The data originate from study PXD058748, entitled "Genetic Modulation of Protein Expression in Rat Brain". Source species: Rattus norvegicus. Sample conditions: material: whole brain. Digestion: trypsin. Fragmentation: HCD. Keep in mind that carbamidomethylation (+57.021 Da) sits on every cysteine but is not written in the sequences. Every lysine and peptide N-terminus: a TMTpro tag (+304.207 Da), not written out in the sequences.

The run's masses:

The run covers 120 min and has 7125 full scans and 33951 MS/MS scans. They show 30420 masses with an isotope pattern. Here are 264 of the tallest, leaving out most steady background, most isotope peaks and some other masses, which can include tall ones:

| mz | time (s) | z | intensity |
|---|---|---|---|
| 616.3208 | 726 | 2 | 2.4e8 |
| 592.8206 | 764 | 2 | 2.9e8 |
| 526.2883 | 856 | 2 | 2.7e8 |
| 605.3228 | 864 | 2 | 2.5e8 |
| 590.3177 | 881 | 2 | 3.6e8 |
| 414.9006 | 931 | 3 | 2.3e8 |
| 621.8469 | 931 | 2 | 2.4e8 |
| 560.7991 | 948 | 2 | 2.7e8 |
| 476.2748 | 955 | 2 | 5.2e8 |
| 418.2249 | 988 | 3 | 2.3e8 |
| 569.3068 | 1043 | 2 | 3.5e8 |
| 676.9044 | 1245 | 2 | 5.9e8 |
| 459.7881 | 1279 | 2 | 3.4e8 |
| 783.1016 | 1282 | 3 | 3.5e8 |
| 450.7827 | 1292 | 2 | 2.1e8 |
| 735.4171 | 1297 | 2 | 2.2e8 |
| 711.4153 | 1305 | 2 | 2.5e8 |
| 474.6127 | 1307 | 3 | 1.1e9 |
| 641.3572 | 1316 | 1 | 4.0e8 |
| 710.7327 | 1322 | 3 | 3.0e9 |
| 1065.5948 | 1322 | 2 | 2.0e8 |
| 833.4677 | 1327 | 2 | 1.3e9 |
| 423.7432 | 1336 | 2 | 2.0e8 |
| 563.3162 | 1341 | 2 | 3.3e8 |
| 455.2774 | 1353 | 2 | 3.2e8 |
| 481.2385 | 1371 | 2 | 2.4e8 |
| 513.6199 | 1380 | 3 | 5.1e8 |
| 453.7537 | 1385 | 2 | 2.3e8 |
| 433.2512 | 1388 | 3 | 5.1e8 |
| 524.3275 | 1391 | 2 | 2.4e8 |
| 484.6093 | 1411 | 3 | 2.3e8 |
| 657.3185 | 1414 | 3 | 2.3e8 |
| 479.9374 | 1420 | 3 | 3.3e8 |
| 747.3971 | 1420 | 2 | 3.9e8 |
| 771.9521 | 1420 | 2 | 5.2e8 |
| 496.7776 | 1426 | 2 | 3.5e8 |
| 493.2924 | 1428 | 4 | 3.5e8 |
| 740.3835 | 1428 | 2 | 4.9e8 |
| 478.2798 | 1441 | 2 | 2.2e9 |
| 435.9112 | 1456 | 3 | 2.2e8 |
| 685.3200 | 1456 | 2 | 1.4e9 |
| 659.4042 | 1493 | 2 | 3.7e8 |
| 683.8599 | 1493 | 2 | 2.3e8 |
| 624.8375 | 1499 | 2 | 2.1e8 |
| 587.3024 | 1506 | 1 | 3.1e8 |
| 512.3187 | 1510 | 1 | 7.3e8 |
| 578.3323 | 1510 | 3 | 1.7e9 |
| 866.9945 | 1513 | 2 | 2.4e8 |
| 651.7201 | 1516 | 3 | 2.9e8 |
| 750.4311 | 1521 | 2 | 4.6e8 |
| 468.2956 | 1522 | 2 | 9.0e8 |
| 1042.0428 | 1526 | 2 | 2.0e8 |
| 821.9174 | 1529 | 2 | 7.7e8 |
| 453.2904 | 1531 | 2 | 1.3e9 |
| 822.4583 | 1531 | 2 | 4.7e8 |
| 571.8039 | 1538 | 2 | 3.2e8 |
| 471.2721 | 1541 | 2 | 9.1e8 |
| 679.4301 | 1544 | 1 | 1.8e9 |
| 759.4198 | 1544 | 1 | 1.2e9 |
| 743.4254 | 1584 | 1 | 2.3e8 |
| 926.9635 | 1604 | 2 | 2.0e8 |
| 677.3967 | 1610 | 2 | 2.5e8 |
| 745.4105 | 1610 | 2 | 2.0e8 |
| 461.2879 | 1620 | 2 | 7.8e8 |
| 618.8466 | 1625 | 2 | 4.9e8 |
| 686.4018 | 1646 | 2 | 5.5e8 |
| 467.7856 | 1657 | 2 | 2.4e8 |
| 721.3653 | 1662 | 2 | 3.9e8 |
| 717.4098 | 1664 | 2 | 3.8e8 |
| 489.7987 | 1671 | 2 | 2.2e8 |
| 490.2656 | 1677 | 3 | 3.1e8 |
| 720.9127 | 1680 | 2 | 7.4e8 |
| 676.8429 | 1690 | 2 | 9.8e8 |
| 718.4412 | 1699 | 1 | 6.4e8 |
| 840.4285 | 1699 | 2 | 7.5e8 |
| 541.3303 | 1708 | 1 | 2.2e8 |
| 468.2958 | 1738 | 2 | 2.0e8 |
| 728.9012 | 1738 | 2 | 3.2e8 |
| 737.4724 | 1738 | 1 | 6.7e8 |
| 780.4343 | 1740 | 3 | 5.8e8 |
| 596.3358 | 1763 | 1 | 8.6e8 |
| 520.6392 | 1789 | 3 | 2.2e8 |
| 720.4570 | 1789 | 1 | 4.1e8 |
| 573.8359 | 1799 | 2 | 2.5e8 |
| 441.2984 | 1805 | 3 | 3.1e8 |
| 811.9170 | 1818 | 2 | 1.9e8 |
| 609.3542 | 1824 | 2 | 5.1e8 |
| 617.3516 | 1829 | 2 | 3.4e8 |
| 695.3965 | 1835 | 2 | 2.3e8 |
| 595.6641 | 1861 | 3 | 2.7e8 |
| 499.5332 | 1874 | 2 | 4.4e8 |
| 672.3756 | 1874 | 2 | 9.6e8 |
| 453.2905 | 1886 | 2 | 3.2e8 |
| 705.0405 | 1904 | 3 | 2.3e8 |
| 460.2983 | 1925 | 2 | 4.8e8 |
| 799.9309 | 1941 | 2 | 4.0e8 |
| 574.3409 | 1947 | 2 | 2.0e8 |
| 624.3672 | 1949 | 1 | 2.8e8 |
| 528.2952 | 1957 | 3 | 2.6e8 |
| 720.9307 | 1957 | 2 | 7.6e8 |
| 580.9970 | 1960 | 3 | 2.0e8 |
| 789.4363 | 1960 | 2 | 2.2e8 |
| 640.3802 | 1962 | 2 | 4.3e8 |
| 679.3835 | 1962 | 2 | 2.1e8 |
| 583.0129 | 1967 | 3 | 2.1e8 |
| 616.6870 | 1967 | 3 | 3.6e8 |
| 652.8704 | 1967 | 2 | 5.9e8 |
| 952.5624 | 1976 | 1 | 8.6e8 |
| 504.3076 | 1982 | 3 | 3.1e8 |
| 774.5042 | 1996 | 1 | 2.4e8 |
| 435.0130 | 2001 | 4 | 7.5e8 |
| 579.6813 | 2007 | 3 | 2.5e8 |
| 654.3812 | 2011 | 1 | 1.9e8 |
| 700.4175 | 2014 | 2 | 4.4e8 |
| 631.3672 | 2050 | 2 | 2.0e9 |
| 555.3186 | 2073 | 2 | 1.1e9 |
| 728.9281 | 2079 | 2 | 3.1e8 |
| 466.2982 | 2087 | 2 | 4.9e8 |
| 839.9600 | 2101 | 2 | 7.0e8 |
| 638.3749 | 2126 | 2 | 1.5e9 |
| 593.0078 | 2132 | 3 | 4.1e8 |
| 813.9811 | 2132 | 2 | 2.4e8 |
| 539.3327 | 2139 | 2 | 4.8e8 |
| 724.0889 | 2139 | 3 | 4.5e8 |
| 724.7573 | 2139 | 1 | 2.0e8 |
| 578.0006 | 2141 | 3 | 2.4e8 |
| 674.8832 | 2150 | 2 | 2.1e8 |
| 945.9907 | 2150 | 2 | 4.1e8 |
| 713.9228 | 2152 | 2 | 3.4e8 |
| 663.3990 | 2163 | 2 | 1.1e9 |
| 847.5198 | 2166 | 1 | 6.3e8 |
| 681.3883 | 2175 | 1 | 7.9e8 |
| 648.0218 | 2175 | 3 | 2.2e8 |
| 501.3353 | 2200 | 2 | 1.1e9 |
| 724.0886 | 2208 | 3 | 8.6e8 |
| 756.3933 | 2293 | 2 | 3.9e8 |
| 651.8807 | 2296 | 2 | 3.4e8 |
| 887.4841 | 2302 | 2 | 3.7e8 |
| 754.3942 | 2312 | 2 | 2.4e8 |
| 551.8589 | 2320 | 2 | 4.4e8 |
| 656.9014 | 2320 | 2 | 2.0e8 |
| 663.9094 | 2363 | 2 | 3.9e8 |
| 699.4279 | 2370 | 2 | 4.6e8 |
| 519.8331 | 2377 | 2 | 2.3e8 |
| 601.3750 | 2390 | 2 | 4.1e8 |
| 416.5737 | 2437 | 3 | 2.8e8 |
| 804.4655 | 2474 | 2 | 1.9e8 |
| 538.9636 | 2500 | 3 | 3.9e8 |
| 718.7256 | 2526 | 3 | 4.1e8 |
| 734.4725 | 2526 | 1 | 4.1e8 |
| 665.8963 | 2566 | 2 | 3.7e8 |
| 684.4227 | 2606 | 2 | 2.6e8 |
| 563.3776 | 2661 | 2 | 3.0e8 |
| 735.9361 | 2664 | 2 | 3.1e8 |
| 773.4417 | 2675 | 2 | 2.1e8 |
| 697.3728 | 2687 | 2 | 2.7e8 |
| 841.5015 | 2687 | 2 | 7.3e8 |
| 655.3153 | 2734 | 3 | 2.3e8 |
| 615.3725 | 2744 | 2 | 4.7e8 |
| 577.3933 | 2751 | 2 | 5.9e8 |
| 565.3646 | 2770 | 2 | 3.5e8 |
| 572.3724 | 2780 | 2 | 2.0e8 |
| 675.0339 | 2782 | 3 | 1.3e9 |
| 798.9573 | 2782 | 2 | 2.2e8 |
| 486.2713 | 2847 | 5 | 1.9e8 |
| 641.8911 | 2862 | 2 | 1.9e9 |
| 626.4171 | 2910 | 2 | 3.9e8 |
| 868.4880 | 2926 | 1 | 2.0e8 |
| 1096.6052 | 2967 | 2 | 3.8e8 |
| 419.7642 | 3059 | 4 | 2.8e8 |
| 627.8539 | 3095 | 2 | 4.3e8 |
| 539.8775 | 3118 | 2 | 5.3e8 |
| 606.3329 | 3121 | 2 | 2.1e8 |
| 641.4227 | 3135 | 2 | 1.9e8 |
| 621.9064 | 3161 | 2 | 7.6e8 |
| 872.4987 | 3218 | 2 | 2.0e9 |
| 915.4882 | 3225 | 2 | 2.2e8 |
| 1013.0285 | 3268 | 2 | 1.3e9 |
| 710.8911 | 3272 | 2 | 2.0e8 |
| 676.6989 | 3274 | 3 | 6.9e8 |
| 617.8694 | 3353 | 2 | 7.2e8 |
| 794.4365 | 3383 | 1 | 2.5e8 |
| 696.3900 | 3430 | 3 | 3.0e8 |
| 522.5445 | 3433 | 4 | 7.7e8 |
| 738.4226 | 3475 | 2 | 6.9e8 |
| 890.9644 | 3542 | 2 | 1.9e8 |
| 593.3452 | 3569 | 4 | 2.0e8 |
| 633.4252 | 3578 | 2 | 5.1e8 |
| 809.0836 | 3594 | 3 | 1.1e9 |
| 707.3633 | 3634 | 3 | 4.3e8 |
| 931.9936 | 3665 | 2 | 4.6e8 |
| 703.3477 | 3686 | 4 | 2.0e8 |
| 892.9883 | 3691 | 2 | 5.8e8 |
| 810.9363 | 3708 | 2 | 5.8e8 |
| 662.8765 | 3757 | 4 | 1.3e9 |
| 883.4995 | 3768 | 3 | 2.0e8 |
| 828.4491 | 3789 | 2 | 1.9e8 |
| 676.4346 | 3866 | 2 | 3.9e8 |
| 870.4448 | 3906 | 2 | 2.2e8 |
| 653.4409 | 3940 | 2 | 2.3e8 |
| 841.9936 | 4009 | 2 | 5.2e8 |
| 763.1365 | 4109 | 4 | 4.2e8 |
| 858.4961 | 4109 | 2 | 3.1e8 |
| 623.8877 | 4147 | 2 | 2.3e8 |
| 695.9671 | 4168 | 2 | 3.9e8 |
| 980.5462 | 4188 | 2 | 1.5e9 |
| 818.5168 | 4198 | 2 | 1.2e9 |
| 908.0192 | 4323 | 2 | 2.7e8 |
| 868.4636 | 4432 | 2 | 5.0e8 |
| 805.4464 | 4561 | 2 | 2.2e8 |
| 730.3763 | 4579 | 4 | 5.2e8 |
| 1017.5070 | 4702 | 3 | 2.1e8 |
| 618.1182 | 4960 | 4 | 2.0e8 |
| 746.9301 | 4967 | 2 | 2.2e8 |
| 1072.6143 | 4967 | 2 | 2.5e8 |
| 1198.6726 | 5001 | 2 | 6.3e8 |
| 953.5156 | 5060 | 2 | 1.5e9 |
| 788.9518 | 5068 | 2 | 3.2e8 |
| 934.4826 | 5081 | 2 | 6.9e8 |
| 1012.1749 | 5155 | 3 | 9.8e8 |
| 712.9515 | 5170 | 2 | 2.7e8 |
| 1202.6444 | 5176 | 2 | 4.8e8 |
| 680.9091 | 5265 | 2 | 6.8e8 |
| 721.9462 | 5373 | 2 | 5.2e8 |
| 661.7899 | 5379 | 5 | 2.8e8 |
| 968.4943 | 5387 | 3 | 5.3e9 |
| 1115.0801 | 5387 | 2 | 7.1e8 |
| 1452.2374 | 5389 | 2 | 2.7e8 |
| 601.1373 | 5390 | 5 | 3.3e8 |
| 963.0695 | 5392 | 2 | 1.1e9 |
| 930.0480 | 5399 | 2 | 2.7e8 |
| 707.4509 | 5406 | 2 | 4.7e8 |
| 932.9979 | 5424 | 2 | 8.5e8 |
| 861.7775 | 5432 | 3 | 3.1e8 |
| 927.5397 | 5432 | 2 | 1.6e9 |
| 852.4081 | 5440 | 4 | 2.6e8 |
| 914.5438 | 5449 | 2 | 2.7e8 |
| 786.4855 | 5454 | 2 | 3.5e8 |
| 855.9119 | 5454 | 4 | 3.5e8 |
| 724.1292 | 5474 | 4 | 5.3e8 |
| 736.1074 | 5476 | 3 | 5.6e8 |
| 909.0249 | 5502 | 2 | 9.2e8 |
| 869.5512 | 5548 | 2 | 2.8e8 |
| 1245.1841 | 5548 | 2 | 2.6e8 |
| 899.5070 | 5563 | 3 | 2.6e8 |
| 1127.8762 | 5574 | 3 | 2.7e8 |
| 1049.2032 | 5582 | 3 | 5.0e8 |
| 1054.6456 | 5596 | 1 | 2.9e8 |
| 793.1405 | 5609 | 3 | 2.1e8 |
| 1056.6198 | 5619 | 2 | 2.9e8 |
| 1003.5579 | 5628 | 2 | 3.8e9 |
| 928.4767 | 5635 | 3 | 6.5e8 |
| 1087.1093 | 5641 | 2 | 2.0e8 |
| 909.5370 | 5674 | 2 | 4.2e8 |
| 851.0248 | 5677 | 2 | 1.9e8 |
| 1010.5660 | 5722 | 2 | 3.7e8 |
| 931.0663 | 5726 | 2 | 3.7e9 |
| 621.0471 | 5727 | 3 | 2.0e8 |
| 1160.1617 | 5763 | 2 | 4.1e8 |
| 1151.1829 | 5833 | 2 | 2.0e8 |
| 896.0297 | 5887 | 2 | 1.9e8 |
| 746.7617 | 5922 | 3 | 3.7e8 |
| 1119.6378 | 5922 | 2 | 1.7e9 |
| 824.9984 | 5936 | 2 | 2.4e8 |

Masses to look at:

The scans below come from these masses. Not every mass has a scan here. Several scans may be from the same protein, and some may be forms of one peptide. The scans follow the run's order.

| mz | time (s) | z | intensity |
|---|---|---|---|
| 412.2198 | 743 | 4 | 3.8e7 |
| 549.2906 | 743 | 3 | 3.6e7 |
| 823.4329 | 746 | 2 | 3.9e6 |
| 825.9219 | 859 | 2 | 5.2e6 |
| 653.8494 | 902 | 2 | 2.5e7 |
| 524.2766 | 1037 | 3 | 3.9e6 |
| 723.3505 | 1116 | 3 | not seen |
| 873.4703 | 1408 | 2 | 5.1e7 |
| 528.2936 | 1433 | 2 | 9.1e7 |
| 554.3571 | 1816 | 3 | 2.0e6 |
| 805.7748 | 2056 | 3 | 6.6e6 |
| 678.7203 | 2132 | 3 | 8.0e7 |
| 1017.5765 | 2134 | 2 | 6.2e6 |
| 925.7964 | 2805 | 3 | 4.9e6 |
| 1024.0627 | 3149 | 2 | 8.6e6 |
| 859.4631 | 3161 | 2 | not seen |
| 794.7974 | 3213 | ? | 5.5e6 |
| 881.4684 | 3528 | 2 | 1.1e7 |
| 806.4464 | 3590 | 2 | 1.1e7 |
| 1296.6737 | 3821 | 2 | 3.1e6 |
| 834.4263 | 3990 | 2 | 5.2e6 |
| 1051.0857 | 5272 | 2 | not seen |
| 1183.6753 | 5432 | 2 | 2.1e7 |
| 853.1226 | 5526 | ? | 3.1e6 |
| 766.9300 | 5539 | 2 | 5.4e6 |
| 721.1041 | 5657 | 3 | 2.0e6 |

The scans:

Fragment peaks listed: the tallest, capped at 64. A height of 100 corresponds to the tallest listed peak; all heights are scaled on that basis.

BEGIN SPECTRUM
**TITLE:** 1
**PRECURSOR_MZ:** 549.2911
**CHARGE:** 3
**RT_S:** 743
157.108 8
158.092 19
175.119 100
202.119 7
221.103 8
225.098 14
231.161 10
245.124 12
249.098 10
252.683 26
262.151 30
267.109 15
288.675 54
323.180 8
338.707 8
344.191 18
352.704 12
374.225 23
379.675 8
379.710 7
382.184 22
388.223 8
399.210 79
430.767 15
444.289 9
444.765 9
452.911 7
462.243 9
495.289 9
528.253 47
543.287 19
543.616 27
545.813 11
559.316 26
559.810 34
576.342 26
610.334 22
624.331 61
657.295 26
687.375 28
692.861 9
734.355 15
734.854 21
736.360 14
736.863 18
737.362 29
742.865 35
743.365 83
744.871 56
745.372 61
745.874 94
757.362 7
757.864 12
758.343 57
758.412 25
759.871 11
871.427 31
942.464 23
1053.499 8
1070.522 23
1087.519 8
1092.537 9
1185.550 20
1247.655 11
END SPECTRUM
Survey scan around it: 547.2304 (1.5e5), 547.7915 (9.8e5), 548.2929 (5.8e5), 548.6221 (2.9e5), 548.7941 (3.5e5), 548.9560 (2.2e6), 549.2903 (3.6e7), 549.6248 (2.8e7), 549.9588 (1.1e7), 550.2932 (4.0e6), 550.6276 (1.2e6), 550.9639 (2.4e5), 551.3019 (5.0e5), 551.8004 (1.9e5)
Peak labels:
175.12	y1
262.15	y2
399.21	y3
528.25	y4
657.30	y5
758.34	y6
379.68	y6²⁺
871.43	y7
942.46	y8
1070.52	y9
1185.55	y10
231.16	b1²⁺
576.34	b2
288.68	b2²⁺
352.70	b3²⁺
388.22	b4²⁺
444.77	b5²⁺
495.29	b6²⁺
559.81	b7²⁺
1247.66	b8
624.33	b8²⁺
692.86	b9²⁺
157.11	y1-H2O
158.09	y1-NH3
245.12	y2-NH3
382.18	y3-NH3
1053.50	y9-NH3
559.32	b2-NH3
687.38	b3-NH3
344.19	b3-NH3²⁺
758.41	b4-NH3
379.71	b4-NH3²⁺
543.29	parent-H2O³⁺
543.62	parent-NH3³⁺
225.10	int. HS
249.10	int. EH-H2O
267.11	int. EH
Candidates:
* RDQALTEEHSR (confident)
From: Alpha-actinin-1 (Actn1, Q9Z1P2)

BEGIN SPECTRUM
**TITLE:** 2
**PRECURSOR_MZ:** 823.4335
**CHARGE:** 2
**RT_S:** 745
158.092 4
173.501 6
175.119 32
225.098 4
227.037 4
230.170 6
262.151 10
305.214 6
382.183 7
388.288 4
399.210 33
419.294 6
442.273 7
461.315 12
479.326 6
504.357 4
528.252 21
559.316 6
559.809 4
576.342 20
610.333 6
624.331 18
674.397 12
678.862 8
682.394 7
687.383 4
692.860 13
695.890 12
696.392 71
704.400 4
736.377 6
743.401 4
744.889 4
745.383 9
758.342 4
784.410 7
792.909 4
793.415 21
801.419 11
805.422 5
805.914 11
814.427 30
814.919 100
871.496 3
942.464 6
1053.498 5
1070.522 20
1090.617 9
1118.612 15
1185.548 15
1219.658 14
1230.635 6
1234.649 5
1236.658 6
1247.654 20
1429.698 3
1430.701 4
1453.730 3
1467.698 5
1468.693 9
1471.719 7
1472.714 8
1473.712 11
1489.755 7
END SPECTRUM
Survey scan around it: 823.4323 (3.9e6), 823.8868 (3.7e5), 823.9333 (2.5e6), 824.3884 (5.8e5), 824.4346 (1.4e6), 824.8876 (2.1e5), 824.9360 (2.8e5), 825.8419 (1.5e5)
The same neutral mass as scan 1, at another charge and at about the same time. The peaks in common include that scan's y1, y2, y3, y4, y6, y8, y9 and y10.
Peak labels:
175.12	y1
262.15	y2
399.21	y3
528.25	y4
758.34	y6
942.46	y8
1070.52	y9
1185.55	y10
461.32	b1
576.34	b2
704.40	b3
1118.61	b7
559.81	b7²⁺
1247.65	b8
624.33	b8²⁺
692.86	b9²⁺
736.38	b10²⁺
158.09	y1-NH3
382.18	y3-NH3
1053.50	y9-NH3
559.32	b2-NH3
871.50	b5-NH3
1230.64	b8-NH3
1453.73	b10-H2O
1090.62	a7
1219.66	a8
814.43	parent-H2O²⁺
814.92	parent-NH3²⁺
225.10	int. HS
305.21	tag ion
Candidates:
* RDQALTEEHSR (confident)
From: Alpha-actinin-1 (Actn1, Q9Z1P2)

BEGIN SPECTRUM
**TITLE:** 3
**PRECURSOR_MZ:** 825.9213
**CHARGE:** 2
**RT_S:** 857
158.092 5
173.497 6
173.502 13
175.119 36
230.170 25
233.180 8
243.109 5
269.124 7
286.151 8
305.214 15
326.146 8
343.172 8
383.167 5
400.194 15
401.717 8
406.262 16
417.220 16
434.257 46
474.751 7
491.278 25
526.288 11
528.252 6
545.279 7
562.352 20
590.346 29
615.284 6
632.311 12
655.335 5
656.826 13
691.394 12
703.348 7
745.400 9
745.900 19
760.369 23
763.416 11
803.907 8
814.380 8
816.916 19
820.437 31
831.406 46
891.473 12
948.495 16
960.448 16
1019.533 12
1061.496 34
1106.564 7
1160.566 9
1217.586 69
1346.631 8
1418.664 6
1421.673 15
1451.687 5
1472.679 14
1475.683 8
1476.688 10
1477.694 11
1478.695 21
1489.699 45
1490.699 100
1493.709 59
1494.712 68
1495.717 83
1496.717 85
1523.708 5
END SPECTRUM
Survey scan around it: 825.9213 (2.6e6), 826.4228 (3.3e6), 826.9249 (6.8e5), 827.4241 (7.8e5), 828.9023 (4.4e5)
Peak labels:
175.12	y1
417.22	y4
545.28	y5
632.31	y6
703.35	y7
760.37	y8
831.41	y9
960.45	y10
1061.50	y11
1160.57	y12
1217.59	y13
434.26	b1
491.28	b2
590.35	b3
691.39	b4
820.44	b5
891.47	b6
948.50	b7
1019.53	b8
1106.56	b9
158.09	y1-NH3
286.15	y2-NH3
343.17	y3-NH3
400.19	y4-NH3
528.25	y5-NH3
615.28	y6-NH3
814.38	y9-NH3
406.26	a1
562.35	a3
816.92	parent-H2O²⁺
243.11	int. QGG
305.21	tag ion
Candidates:
* EGVTEAGASQGGQR (confident)
From: ADP-ribosylation factor interacting protein 1 (Arfip1, A0A8I6ACN3)

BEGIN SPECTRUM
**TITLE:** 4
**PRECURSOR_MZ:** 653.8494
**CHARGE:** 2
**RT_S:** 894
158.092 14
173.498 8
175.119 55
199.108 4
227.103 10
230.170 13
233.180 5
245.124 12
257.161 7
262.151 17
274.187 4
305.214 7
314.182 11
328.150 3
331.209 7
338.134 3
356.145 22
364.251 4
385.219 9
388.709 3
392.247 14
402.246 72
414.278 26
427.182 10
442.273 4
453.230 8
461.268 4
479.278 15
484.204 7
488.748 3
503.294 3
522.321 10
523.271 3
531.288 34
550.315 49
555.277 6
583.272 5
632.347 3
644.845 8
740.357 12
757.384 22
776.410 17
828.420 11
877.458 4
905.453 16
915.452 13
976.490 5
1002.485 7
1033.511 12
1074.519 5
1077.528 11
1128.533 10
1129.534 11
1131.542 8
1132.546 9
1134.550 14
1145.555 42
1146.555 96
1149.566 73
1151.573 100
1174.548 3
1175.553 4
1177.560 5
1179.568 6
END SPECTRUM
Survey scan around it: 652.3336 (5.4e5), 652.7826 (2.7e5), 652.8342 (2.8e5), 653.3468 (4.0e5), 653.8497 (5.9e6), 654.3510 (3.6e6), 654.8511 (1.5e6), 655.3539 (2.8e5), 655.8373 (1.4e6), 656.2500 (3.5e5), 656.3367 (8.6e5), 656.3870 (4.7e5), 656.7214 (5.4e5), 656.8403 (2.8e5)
Peak labels:
175.12	y1
274.19	y2
331.21	y3
402.25	y4
531.29	y5
757.38	y7
828.42	y8
915.45	y9
392.25	b1
479.28	b2
550.32	b3
776.41	b5
905.45	b6
976.49	b7
1033.51	b8
158.09	y1-NH3
257.16	y2-NH3
314.18	y3-NH3
385.22	y4-NH3
740.36	y7-NH3
461.27	b2-H2O
364.25	a1
522.32	a3
877.46	a6
644.85	parent-H2O²⁺
199.11	int. PE-CO
227.10	int. PE
338.13	int. PEE-H2O
356.15	int. PEE
427.18	int. APEE
484.20	int. PEEAG
583.27	int. PEEAGV
305.21	tag ion
Candidates:
* SSAPEEAGVR (confident)
From: C2CD2-like (C2cd2l, F7EUW3)

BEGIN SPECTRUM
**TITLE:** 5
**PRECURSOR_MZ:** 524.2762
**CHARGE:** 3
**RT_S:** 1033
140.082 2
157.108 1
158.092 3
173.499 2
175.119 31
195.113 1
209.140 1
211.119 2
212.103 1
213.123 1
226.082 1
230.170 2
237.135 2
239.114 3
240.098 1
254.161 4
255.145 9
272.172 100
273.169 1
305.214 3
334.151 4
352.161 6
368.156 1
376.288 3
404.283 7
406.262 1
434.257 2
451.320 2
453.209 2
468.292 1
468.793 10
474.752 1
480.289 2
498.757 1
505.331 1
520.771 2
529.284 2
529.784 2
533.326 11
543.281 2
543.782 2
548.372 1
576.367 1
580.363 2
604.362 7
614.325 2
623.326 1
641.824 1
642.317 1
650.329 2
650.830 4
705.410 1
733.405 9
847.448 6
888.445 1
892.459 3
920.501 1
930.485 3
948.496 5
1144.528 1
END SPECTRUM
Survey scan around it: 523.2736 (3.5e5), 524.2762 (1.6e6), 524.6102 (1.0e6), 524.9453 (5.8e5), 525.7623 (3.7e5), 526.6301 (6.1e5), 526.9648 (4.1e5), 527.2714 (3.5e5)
Peak labels:
175.12	y1
272.17	y2
623.33	y5
404.28	b1
533.33	b2
604.36	b3
733.41	b4
847.45	b5
948.50	b6
543.28	b7²⁺
650.33	b9²⁺
157.11	y1-H2O
158.09	y1-NH3
254.16	y2-H2O
255.15	y2-NH3
930.49	b6-H2O
376.29	a1
505.33	a2
576.37	a3
705.41	a4
920.50	a6
209.14	int. HV-CO
211.12	int. TH-CO
237.14	int. HV
239.11	int. TH
352.16	int. HVD
453.21	int. THVD
305.21	tag ion
Candidates:
* VEAENTHVDPR (confident)
From: Cadherin 10 (Cdh10, F1LR98)

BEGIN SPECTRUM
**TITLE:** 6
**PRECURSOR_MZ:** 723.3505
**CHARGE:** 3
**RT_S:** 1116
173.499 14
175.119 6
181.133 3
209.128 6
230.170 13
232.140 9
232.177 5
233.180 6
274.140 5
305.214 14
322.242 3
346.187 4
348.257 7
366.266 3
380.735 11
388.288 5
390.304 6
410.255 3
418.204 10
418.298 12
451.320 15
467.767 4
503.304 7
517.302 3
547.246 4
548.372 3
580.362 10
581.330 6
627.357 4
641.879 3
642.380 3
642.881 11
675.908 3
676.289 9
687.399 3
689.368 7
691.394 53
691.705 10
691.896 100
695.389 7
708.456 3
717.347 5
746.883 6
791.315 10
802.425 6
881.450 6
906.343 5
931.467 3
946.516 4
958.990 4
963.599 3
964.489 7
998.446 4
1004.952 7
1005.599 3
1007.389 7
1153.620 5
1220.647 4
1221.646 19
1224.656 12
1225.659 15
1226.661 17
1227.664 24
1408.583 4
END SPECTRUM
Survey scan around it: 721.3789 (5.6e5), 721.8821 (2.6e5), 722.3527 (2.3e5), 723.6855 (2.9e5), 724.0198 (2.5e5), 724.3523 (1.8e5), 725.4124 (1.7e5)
Peak labels:
175.12	y1
232.14	y2
418.20	y4
547.25	y5
676.29	y6
791.32	y7
906.34	y8
1007.39	y9
1408.58	y13
380.74	b4²⁺
467.77	b6²⁺
517.30	b7²⁺
581.33	b8²⁺
689.37	b10²⁺
746.88	b11²⁺
717.35	parent-H2O³⁺
305.21	tag ion
Candidates:
* RIADSSVQTDDEEGEGR (confident)
From: Protein bassoon (Bsn, O88778)

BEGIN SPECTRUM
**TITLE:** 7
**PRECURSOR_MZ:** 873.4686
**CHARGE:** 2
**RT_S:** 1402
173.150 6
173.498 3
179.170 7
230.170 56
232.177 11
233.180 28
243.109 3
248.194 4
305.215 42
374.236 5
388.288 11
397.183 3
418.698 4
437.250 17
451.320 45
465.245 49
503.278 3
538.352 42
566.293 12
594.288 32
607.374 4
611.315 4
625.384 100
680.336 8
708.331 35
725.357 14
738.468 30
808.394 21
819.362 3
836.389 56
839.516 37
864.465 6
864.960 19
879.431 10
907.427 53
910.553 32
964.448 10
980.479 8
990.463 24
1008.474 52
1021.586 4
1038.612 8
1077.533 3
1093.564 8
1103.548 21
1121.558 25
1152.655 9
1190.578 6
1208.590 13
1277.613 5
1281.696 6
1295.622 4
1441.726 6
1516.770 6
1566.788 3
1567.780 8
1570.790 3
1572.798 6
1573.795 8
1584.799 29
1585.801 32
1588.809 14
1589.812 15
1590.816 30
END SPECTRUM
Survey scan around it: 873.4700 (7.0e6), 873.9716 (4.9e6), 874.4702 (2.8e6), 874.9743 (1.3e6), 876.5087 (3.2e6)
Peak labels:
451.32	y1
538.35	y2
625.38	y3
738.47	y4
839.52	y5
910.55	y6
1038.61	y7
1152.66	y8
1281.70	y9
465.25	b1
594.29	b2
708.33	b3
836.39	b4
907.43	b5
1008.47	b6
1121.56	b7
1208.59	b8
1295.62	b9
607.37	y3-H2O
1021.59	y7-NH3
819.36	b4-NH3
990.46	b6-H2O
1103.55	b7-H2O
1190.58	b8-H2O
1277.61	b9-H2O
437.25	a1
566.29	a2
680.34	a3
808.39	a4
879.43	a5
980.48	a6
1093.56	a7
864.47	parent-H2O²⁺
864.96	parent-NH3²⁺
243.11	int. NQ
305.22	tag ion
Candidates:
* CENQATISSK (confident)
From: Albumin (Alb, P02770)

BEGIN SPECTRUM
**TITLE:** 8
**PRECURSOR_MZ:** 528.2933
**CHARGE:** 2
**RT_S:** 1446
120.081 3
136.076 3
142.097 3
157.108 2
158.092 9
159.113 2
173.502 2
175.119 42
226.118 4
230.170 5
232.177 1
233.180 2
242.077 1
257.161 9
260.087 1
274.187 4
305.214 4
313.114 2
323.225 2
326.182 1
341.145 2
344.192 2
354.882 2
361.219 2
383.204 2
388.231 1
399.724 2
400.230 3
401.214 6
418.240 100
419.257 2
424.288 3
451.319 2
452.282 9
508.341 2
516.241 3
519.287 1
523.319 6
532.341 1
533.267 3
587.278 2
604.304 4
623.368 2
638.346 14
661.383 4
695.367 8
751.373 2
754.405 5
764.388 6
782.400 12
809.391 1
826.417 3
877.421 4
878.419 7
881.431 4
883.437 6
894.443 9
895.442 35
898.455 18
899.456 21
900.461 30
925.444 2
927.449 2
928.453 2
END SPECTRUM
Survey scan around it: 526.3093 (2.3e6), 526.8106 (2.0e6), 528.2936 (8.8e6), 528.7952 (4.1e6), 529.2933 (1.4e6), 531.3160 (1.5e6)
Peak labels:
175.12	y1
274.19	y2
361.22	y3
418.24	y4
533.27	y5
604.30	y6
452.28	b1
523.32	b2
638.35	b3
695.37	b4
782.40	b5
157.11	y1-H2O
158.09	y1-NH3
257.16	y2-NH3
344.19	y3-NH3
400.23	y4-H2O
401.21	y4-NH3
516.24	y5-NH3
587.28	y6-NH3
764.39	b5-H2O
424.29	a1
754.41	a5
519.29	parent-H2O²⁺
242.08	int. DGS-H2O
260.09	int. DGS
120.08	immonium F
305.21	tag ion
Candidates:
* FADGSVR (confident)
From: Succinate dehydrogenase [ubiquinone] flavoprotein subunit, mitochondrial (Sdha, Q920L2)

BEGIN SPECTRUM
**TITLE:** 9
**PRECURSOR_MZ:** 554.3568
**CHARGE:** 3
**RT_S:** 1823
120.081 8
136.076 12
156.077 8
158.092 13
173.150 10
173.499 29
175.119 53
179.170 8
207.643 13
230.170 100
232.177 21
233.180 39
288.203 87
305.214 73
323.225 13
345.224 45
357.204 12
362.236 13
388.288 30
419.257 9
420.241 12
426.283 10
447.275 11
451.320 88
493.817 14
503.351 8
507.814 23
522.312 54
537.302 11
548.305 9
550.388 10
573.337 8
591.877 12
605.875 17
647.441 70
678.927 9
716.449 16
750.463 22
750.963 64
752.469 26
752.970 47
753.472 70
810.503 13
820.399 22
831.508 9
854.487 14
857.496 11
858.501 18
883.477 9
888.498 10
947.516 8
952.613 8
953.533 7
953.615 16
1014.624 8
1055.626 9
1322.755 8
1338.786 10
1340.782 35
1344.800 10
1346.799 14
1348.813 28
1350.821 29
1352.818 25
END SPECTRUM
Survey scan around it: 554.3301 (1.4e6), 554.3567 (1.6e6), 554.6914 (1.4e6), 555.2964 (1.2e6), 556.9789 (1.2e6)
Peak labels:
451.32	y1
550.39	y2
647.44	y3
810.50	y4
362.24	b1
419.26	b2
426.28	b3²⁺
1014.62	b4
507.81	b4²⁺
605.88	b6²⁺
136.08	immonium Y
305.21	tag ion
Candidates:
* GGKYPVK (confident)
From: Neuronal cell adhesion molecule (Nrcam, P97686)

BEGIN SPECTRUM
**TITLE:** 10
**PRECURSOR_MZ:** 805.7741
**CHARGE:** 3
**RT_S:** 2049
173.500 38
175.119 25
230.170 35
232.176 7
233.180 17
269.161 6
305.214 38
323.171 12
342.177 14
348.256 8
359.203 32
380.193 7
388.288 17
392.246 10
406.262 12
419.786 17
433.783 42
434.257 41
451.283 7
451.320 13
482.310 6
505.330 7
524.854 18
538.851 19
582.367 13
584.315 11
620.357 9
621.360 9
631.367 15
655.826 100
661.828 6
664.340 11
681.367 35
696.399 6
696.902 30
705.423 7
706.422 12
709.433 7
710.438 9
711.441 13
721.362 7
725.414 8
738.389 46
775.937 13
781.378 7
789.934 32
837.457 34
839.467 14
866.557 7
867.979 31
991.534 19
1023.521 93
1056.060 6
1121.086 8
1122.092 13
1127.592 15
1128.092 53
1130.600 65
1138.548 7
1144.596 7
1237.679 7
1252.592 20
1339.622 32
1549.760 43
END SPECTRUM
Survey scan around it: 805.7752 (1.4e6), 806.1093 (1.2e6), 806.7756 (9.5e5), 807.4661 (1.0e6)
Peak labels:
175.12	y1
359.20	y3
584.32	y5
681.37	y6
738.39	y7
837.46	y8
1023.52	y10
1138.55	y11
1252.59	y13
1339.62	y14
1549.76	y16
991.53	y17²⁺
434.26	b1
866.56	b2
433.78	b2²⁺
482.31	b3²⁺
538.85	b4²⁺
582.37	b5²⁺
696.90	b8²⁺
725.41	b9²⁺
789.93	b10²⁺
839.47	b11²⁺
867.98	b12²⁺
342.18	y3-NH3
664.34	y6-NH3
721.36	y7-NH3
406.26	a1
323.17	int. PPQ
380.19	int. GPPQ
305.21	tag ion
Candidates:
* EKPLSGGDGEVGPPQPSR (confident)
From: Protein bassoon (Bsn, O88778)

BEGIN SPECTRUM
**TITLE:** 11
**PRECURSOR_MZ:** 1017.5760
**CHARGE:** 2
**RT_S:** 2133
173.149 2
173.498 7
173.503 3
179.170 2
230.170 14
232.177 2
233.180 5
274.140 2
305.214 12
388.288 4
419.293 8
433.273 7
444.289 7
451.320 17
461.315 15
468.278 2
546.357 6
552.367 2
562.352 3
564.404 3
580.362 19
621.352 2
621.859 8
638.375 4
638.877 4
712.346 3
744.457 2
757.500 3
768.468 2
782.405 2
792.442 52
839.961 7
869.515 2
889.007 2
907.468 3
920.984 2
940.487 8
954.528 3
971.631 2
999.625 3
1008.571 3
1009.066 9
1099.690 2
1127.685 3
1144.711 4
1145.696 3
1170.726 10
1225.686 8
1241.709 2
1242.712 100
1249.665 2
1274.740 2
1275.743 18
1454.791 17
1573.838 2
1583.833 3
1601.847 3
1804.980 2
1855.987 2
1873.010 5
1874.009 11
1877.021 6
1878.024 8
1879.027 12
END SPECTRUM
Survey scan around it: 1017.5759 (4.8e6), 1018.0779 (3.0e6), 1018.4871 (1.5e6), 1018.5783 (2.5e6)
Peak labels:
451.32	y1
580.36	y2
792.44	y4
907.47	y5
1249.67	y8
1573.84	y11
461.32	b1
999.63	b6
1127.69	b7
1242.71	b8
621.86	b8²⁺
1454.79	b10
1583.83	b11
562.35	y2-H2O
768.47	b4-NH3
869.52	b5-NH3
1225.69	b8-NH3
971.63	a6
1099.69	a7
1008.57	parent-H2O²⁺
1009.07	parent-NH3²⁺
305.21	tag ion
Candidates:
* RPQVTLQDPDEK (confident)
From: NADH-cytochrome b5 reductase 1 (Cyb5r1, Q5EB81)

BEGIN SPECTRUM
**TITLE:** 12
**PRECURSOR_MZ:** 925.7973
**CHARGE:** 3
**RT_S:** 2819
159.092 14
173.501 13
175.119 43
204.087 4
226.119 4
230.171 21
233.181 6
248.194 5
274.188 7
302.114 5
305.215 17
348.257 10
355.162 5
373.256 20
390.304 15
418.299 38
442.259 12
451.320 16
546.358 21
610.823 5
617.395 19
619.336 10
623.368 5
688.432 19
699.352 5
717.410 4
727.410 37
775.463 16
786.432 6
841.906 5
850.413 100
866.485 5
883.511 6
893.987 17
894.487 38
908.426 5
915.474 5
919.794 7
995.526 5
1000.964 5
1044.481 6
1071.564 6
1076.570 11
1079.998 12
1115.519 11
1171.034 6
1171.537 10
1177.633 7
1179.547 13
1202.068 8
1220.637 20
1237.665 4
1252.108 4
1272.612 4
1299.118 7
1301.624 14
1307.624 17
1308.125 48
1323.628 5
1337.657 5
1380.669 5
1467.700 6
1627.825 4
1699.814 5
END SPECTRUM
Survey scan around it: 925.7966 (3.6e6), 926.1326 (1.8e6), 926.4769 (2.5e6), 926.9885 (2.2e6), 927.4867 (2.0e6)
Peak labels:
175.12	y1
274.19	y2
373.26	y3
727.41	y7
883.51	y8
442.26	y8²⁺
1237.67	y11
619.34	y11²⁺
699.35	y12²⁺
1699.81	y15
850.41	y15²⁺
1000.96	y17²⁺
1044.48	y18²⁺
1080.00	y19²⁺
1115.52	y20²⁺
1179.55	y21²⁺
418.30	b1
546.36	b2
617.40	b3
688.43	b4
775.46	b5
1076.57	b7
1202.07	b19²⁺
866.49	y8-NH3
995.53	y9-NH3
1220.64	y11-NH3
610.82	y11-NH3²⁺
1380.67	y12-NH3
1467.70	y13-NH3
841.91	y15-NH3²⁺
1171.03	y21-NH3²⁺
390.30	a1
919.79	parent-H2O³⁺
226.12	int. PQ
302.11	int. WD
355.16	int. PQE
159.09	immonium W
305.22	tag ion
1171.54	y21-NH3²⁺ M+1
Candidates:
* LQAASWDSQSCPQERPAGEVVR (confident)
From: Modulator of VRAC current 1 (Mlc1, D4ABB2)

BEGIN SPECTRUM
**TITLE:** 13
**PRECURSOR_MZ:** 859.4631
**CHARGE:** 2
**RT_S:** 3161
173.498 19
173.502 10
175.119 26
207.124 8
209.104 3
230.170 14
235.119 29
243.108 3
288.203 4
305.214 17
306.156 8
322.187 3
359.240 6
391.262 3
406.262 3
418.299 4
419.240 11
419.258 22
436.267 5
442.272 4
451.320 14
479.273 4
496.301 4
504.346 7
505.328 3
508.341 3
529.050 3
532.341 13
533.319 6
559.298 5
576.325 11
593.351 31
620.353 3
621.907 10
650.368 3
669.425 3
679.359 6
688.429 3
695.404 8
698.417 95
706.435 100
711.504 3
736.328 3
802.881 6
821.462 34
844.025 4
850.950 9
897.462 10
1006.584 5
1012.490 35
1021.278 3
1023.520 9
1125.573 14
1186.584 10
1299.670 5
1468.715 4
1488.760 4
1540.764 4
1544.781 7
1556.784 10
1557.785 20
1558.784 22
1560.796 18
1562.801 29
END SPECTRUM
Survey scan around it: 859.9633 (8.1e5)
Peak labels:
175.12	y1
288.20	y2
359.24	y3
496.30	y4
593.35	y5
706.44	y6
821.46	y7
1023.52	y9
1186.58	y10
1299.67	y11
419.26	b1
532.34	b2
695.40	b3
897.46	b5
1012.49	b6
1125.57	b7
479.27	y4-NH3
576.33	y5-NH3
391.26	a1
504.35	a2
850.95	parent-NH3²⁺
207.12	int. PH-CO
209.10	int. HA
235.12	int. PH
306.16	int. PHA
322.19	int. HAL
419.24	int. IPHA
305.21	tag ion
Candidates:
* NLYSDDIPHALR (confident)
From: Eukaryotic translation initiation factor 3 subunit E (Eif3e, Q641X8)

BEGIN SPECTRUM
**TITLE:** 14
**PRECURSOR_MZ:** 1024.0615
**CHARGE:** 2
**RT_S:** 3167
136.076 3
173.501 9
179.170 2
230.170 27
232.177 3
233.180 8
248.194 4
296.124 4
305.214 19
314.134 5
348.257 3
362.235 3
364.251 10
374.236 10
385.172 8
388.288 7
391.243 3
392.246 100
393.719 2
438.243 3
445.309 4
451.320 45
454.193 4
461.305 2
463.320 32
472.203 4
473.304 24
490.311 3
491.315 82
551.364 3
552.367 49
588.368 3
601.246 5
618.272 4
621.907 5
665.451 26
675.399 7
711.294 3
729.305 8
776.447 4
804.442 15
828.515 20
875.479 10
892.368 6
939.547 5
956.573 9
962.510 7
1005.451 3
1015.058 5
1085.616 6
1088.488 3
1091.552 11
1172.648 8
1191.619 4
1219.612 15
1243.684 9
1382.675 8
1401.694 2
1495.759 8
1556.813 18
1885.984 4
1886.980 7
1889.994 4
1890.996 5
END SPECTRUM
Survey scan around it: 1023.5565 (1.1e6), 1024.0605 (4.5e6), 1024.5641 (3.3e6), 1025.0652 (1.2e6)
Peak labels:
451.32	y1
552.37	y2
665.45	y3
828.52	y4
956.57	y5
1085.62	y6
1172.65	y7
1243.68	y8
1556.81	y11
392.25	b1
491.32	b2
588.37	b3
675.40	b4
804.44	b5
875.48	b6
962.51	b7
1091.55	b8
1219.61	b9
1382.68	b10
1495.76	b11
939.55	y5-NH3
473.30	b2-H2O
364.25	a1
463.32	a2
776.45	a5
1191.62	a9
1015.06	parent-H2O²⁺
296.12	int. PSE-H2O
314.13	int. PSE
385.17	int. PSEA
472.20	int. PSEAS
601.25	int. PSEASE
136.08	immonium Y
305.21	tag ion
Candidates:
* SVPSEASEQYLTK (confident)
From: Neuronal cell adhesion molecule (Nrcam, P97686)

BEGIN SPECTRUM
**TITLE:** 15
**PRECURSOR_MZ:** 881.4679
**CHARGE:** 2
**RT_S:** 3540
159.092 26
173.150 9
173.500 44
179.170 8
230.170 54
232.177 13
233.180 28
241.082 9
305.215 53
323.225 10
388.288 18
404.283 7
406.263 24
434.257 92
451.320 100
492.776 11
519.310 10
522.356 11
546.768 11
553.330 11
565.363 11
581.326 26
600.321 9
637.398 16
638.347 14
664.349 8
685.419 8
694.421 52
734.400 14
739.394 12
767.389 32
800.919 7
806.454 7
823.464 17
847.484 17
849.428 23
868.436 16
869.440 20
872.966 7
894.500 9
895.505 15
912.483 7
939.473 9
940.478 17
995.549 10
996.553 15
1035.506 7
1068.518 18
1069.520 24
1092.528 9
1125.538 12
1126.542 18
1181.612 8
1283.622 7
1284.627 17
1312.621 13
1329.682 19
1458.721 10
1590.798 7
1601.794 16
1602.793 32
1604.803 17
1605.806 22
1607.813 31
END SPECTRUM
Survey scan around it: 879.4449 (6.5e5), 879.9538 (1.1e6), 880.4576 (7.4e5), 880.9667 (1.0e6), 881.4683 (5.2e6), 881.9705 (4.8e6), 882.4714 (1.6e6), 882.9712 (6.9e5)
Peak labels:
451.32	y1
637.40	y2
694.42	y3
823.46	y4
894.50	y5
995.55	y6
1181.61	y8
434.26	b1
581.33	b2
638.35	b3
767.39	b4
868.44	b5
939.47	b6
1068.52	b7
1125.54	b8
406.26	a1
553.33	a2
739.39	a4
159.09	immonium W
305.22	tag ion
Candidates:
* EFGETAEGWK (confident)
From: Nucleobindin-1 (Nucb1, Q63083)

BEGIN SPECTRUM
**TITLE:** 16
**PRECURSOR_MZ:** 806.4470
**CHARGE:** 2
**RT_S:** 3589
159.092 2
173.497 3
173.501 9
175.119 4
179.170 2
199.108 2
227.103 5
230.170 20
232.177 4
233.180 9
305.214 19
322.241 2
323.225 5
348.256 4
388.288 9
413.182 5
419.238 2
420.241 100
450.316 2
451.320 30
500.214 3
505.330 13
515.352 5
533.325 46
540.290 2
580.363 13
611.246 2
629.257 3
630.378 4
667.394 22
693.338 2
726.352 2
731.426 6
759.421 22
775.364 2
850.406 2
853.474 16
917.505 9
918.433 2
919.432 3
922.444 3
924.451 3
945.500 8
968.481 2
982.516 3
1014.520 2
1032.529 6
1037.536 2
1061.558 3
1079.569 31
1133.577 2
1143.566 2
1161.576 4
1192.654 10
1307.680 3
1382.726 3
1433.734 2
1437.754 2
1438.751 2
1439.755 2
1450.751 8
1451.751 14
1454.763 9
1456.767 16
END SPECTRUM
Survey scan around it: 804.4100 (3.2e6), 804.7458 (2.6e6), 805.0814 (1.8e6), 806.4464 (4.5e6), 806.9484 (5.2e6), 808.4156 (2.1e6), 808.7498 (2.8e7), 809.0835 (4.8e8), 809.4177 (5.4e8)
Peak labels:
451.32	y1
580.36	y2
667.39	y3
853.47	y4
982.52	y5
1079.57	y6
540.29	y6²⁺
1192.65	y7
420.24	b1
533.33	b2
630.38	b3
759.42	b4
945.50	b5
1032.53	b6
1161.58	b7
1061.56	y6-H2O
1014.52	b6-H2O
1143.57	b7-H2O
505.33	a2
731.43	a4
917.51	a5
1133.58	a7
199.11	int. PE-CO
227.10	int. PE
413.18	int. PEW
500.21	int. PEWS
629.26	int. PEWSE
159.09	immonium W
305.21	tag ion
Candidates:
* DLPEWSEK (confident)
From: Spartin (Spart, E9PT90)

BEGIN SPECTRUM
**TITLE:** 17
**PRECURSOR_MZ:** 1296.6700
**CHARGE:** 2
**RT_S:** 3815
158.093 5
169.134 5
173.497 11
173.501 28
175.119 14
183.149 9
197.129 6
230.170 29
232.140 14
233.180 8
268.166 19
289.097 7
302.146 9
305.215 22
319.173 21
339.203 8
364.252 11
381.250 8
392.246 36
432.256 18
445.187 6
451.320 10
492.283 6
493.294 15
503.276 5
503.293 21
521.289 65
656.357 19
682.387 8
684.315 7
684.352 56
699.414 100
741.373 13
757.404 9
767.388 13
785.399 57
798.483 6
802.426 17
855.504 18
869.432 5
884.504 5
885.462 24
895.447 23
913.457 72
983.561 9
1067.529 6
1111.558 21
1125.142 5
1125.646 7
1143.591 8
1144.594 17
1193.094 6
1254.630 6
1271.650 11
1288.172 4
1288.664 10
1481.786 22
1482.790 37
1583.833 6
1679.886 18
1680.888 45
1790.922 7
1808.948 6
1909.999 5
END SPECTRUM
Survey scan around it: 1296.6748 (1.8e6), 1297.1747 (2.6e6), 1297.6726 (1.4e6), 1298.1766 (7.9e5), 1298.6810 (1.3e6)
Peak labels:
175.12	y1
232.14	y2
319.17	y3
432.26	y4
503.29	y5
699.41	y7
798.48	y8
855.50	y9
983.56	y10
492.28	y10²⁺
1143.59	y11
1271.65	y12
1481.79	y14
1679.89	y16
392.25	b1
521.29	b2
684.35	b3
785.40	b4
913.46	b5
1111.56	b7
158.09	y1-NH3
302.15	y3-NH3
682.39	y7-NH3
1254.63	y12-NH3
1790.92	y17-NH3
503.28	b2-H2O
767.39	b4-H2O
895.45	b5-H2O
364.25	a1
493.29	a2
656.36	a3
757.40	a4
885.46	a5
169.13	int. VP-CO
197.13	int. VP
268.17	int. PVA
289.10	int. QC
339.20	int. PIQ
381.25	int. PVAL
445.19	int. CQGV
684.32	int. PIQCQG
305.22	tag ion
1482.79	y14 M+1
Candidates:
* SEYTQPTPIQCQGVPVALSGR (confident)
From: ATP-dependent RNA helicase DDX42 (Ddx42, A0A8I5ZLP6)

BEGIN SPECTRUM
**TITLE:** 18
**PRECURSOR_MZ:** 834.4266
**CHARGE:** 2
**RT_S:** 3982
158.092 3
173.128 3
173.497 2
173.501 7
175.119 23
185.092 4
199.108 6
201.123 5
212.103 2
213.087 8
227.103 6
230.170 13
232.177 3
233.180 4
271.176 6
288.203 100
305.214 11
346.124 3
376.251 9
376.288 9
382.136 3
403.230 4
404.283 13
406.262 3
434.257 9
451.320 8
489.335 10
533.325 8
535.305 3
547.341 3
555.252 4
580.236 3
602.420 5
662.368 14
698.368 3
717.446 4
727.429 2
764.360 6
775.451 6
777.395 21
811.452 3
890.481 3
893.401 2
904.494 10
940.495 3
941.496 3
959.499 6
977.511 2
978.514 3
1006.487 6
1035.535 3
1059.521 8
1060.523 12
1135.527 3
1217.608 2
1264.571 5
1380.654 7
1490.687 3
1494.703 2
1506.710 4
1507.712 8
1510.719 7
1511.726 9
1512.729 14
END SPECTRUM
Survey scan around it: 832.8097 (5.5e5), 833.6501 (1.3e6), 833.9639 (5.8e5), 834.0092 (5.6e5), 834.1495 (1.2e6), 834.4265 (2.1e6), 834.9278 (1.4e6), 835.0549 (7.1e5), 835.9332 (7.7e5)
Peak labels:
175.12	y1
288.20	y2
403.23	y3
764.36	y6
893.40	y7
1006.49	y8
1135.53	y9
1264.57	y10
404.28	b1
533.33	b2
662.37	b3
775.45	b4
904.49	b5
1035.54	b6
1380.65	b9
158.09	y1-NH3
271.18	y2-NH3
376.29	a1
346.12	int. TED
305.21	tag ion
Candidates:
* VEELEMTEDIR (confident)
From: Golgi apparatus protein 1 (Glg1, Q62638)

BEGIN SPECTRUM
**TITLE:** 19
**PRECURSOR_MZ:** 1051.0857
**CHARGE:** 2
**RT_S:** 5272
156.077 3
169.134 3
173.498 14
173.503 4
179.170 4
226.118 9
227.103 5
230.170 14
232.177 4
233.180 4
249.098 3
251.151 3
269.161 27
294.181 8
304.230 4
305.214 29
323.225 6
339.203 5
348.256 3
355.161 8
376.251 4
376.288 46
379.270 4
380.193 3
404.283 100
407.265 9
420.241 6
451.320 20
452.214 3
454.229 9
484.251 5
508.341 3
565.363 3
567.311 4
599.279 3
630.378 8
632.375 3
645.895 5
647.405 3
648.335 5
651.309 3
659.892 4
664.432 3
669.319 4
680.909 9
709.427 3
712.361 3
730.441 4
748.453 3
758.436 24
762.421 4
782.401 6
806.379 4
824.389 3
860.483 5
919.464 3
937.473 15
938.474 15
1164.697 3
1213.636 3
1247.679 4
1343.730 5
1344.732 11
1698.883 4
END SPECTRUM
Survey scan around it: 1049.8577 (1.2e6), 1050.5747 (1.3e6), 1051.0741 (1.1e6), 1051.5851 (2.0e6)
Peak labels:
269.16	y2
484.25	y4
599.28	y5
712.36	y6
937.47	y8
1343.73	y12
404.28	b1
630.38	b3
758.44	b4
1164.70	b8
251.15	y2-H2O
380.19	y3-NH3
919.46	y8-H2O
376.29	a1
730.44	a4
226.12	int. QP
227.10	int. PE
294.18	int. PPV
339.20	int. LPQ
355.16	int. PEQ
407.27	int. PPVL
452.21	int. PEQP
454.23	int. PQLD
632.38	int. PPVLPQ
648.34	int. PEQPPV
669.32	int. PQLDSQ
305.21	tag ion
938.47	y8 M+1
Candidates:
* VPEQPPVLPQLDSQHL (probable)
From: Nucleobindin-1 (Nucb1, Q63083)

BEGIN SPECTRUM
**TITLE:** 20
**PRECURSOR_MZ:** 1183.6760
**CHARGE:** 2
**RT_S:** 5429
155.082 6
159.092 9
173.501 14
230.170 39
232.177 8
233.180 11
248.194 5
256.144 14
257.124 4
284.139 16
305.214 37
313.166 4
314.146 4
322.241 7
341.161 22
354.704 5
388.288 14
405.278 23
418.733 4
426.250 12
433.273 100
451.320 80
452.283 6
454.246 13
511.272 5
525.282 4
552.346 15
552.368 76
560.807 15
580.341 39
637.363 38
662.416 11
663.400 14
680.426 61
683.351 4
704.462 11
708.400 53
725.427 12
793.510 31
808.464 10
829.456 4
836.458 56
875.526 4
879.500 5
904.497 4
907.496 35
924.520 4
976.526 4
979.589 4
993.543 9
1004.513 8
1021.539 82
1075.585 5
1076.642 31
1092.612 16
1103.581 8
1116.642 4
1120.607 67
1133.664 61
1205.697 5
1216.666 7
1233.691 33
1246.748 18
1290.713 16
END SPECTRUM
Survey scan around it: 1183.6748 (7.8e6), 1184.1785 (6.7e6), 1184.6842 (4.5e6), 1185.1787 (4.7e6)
Peak labels:
451.32	y1
552.37	y2
680.43	y3
793.51	y4
979.59	y5
1076.64	y6
1133.66	y7
1246.75	y8
433.27	b1
580.34	b2
637.36	b3
708.40	b4
836.46	b5
907.50	b6
1021.54	b7
1120.61	b8
1233.69	b9
1290.71	b10
662.42	y3-H2O
663.40	y3-NH3
1116.64	y7-NH3
1004.51	b7-NH3
1103.58	b8-NH3
1216.67	b9-NH3
405.28	a1
552.35	a2
808.46	a5
879.50	a6
993.54	a7
1092.61	a8
1205.70	a9
155.08	int. GP
256.14	int. PW-CO
257.12	int. GAQ
284.14	int. PW
314.15	int. QAN
341.16	int. GPW
454.25	int. IGPW
525.28	int. PWIQ
159.09	immonium W
305.21	tag ion
Candidates:
* QFGAQANVIGPWIQTK (confident)
From: Alpha-actinin-1 (Actn1, Q9Z1P2)

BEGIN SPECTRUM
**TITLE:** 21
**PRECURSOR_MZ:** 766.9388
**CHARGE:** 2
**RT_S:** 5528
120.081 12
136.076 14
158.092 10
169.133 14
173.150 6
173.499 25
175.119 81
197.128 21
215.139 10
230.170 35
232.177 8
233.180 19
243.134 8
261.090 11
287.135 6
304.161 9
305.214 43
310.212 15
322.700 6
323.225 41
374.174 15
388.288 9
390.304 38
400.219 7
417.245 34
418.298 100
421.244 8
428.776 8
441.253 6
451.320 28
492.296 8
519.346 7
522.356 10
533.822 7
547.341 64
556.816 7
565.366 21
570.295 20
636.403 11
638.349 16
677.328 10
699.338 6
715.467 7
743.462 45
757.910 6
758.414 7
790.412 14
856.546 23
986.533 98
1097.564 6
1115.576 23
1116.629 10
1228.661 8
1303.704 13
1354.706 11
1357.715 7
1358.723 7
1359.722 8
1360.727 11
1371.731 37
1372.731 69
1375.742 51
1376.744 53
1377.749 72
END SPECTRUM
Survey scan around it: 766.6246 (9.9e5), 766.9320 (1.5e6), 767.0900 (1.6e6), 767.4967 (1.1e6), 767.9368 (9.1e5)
Peak labels:
175.12	y1
304.16	y2
417.25	y3
677.33	y5
790.41	y6
986.53	y8
1115.58	y9
418.30	b1
547.34	b2
743.46	b4
856.55	b5
1116.63	b7
158.09	y1-NH3
287.14	y2-NH3
400.22	y3-NH3
1097.56	y9-H2O
390.30	a1
519.35	a2
715.47	a4
169.13	int. PV-CO
197.13	int. PV
215.14	int. EL-CO
243.13	int. EL
261.09	int. ME
310.21	int. PVI
374.17	int. IME
441.25	int. PVIM
570.30	int. PVIME
305.21	tag ion
Candidates:
* LEPVIMELER (confident)
From: 6-phosphofructo-2-kinase/fructose-2,6-bisphosphatase 2 (Pfkfb2, Q9JJH5) (or a close relative)

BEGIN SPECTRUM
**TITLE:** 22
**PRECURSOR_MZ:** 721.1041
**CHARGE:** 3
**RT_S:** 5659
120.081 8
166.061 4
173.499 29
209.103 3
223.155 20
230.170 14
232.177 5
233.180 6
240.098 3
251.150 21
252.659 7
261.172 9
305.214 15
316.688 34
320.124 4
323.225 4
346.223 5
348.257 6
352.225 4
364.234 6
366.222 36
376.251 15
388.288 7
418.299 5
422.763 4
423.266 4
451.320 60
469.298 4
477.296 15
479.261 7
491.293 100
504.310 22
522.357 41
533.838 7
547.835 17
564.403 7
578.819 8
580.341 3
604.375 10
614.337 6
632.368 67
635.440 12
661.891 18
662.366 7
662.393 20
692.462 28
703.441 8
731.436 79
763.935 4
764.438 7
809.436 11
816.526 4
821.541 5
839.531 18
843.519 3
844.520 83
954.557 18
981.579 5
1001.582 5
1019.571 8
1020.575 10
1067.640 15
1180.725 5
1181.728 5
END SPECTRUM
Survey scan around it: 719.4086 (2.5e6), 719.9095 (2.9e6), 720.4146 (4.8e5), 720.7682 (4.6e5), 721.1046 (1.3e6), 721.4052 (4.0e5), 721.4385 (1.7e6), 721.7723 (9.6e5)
Peak labels:
451.32	y1
522.36	y2
635.44	y3
692.46	y4
839.53	y5
954.56	y6
1067.64	y7
1180.73	y8
376.25	b1
504.31	b2
632.37	b3
731.44	b4
844.52	b5
981.58	b6
491.29	b6²⁺
547.84	b7²⁺
604.38	b8²⁺
661.89	b9²⁺
763.94	b11²⁺
348.26	a1
703.44	a4
816.53	a5
223.16	int. IH-CO
251.15	int. IH
320.12	int. DFG
364.23	int. IHI
479.26	int. HIID
120.08	immonium F
305.21	tag ion
662.39	b9²⁺ M+1
764.44	b11²⁺ M+1
1181.73	y8 M+1
Candidates:
* AQQVIHIIDFGLAK (confident)
From: Casein kinase I isoform gamma-3 (Csnk1g3, Q62763)

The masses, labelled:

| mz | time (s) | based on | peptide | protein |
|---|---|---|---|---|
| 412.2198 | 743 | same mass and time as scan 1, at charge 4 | RDQALTEEHSR | Actn1 |
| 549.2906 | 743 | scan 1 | RDQALTEEHSR | Actn1 |
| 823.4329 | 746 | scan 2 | RDQALTEEHSR | Actn1 |
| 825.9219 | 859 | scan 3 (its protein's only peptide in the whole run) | EGVTEAGASQGGQR | Arfip1 (rests on one peptide) |
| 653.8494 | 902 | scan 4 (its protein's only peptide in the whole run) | SSAPEEAGVR | C2cd2l (rests on one peptide) |
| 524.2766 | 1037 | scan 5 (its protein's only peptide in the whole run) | VEAENTHVDPR | Cdh10 (rests on one peptide) |
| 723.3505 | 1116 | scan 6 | RIADSSVQTDDEEGEGR | Bsn |
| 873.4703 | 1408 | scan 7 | CENQATISSK | Alb |
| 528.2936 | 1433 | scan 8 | FADGSVR | Sdha |
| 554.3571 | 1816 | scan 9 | GGKYPVK | Nrcam |
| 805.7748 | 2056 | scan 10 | EKPLSGGDGEVGPPQPSR | Bsn |
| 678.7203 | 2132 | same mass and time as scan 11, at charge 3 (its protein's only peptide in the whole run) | RPQVTLQDPDEK | Cyb5r1 (rests on one peptide) |
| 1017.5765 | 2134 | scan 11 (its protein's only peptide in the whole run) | RPQVTLQDPDEK | Cyb5r1 (rests on one peptide) |
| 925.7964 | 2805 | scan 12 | LQAASWDSQSCPQERPAGEVVR | Mlc1 |
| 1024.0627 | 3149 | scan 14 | SVPSEASEQYLTK | Nrcam |
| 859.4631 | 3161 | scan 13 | NLYSDDIPHALR | Eif3e |
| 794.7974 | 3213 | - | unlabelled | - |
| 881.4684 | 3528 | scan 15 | EFGETAEGWK | Nucb1 |
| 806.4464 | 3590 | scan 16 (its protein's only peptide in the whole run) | DLPEWSEK | Spart (rests on one peptide) |
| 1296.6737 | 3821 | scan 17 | SEYTQPTPIQCQGVPVALSGR | Ddx42 |
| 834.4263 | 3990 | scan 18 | VEELEMTEDIR | Glg1 |
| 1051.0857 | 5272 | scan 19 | VPEQPPVLPQLDSQHL | Nucb1 |
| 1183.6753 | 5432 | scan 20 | QFGAQANVIGPWIQTK | Actn1 |
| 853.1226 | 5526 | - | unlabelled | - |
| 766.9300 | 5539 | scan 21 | LEPVIMELER | Pfkfb2 (or a close relative) |
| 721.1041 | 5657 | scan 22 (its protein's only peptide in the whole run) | AQQVIHIIDFGLAK | Csnk1g3 (rests on one peptide) |

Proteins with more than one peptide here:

- Scans 1, 2 and 20: 2 peptides of Alpha-actinin-1 (Actn1, Q9Z1P2). These scans cover residues 614-624 and 634-649 of its 892 residues.
- Scans 6 and 10: 2 peptides of Protein bassoon (Bsn, O88778). These scans cover residues 1444-1461 and 2573-2589 of its 3938 residues.
- Scans 9 and 14: 2 peptides of Neuronal cell adhesion molecule (Nrcam, P97686). These scans cover residues 730-742 and 1105-1111 of its 1214 residues.
- Scans 15 and 19: 2 peptides of Nucleobindin-1 (Nucb1, Q63083). These scans cover residues 324-333 and 444-459 of its 459 residues.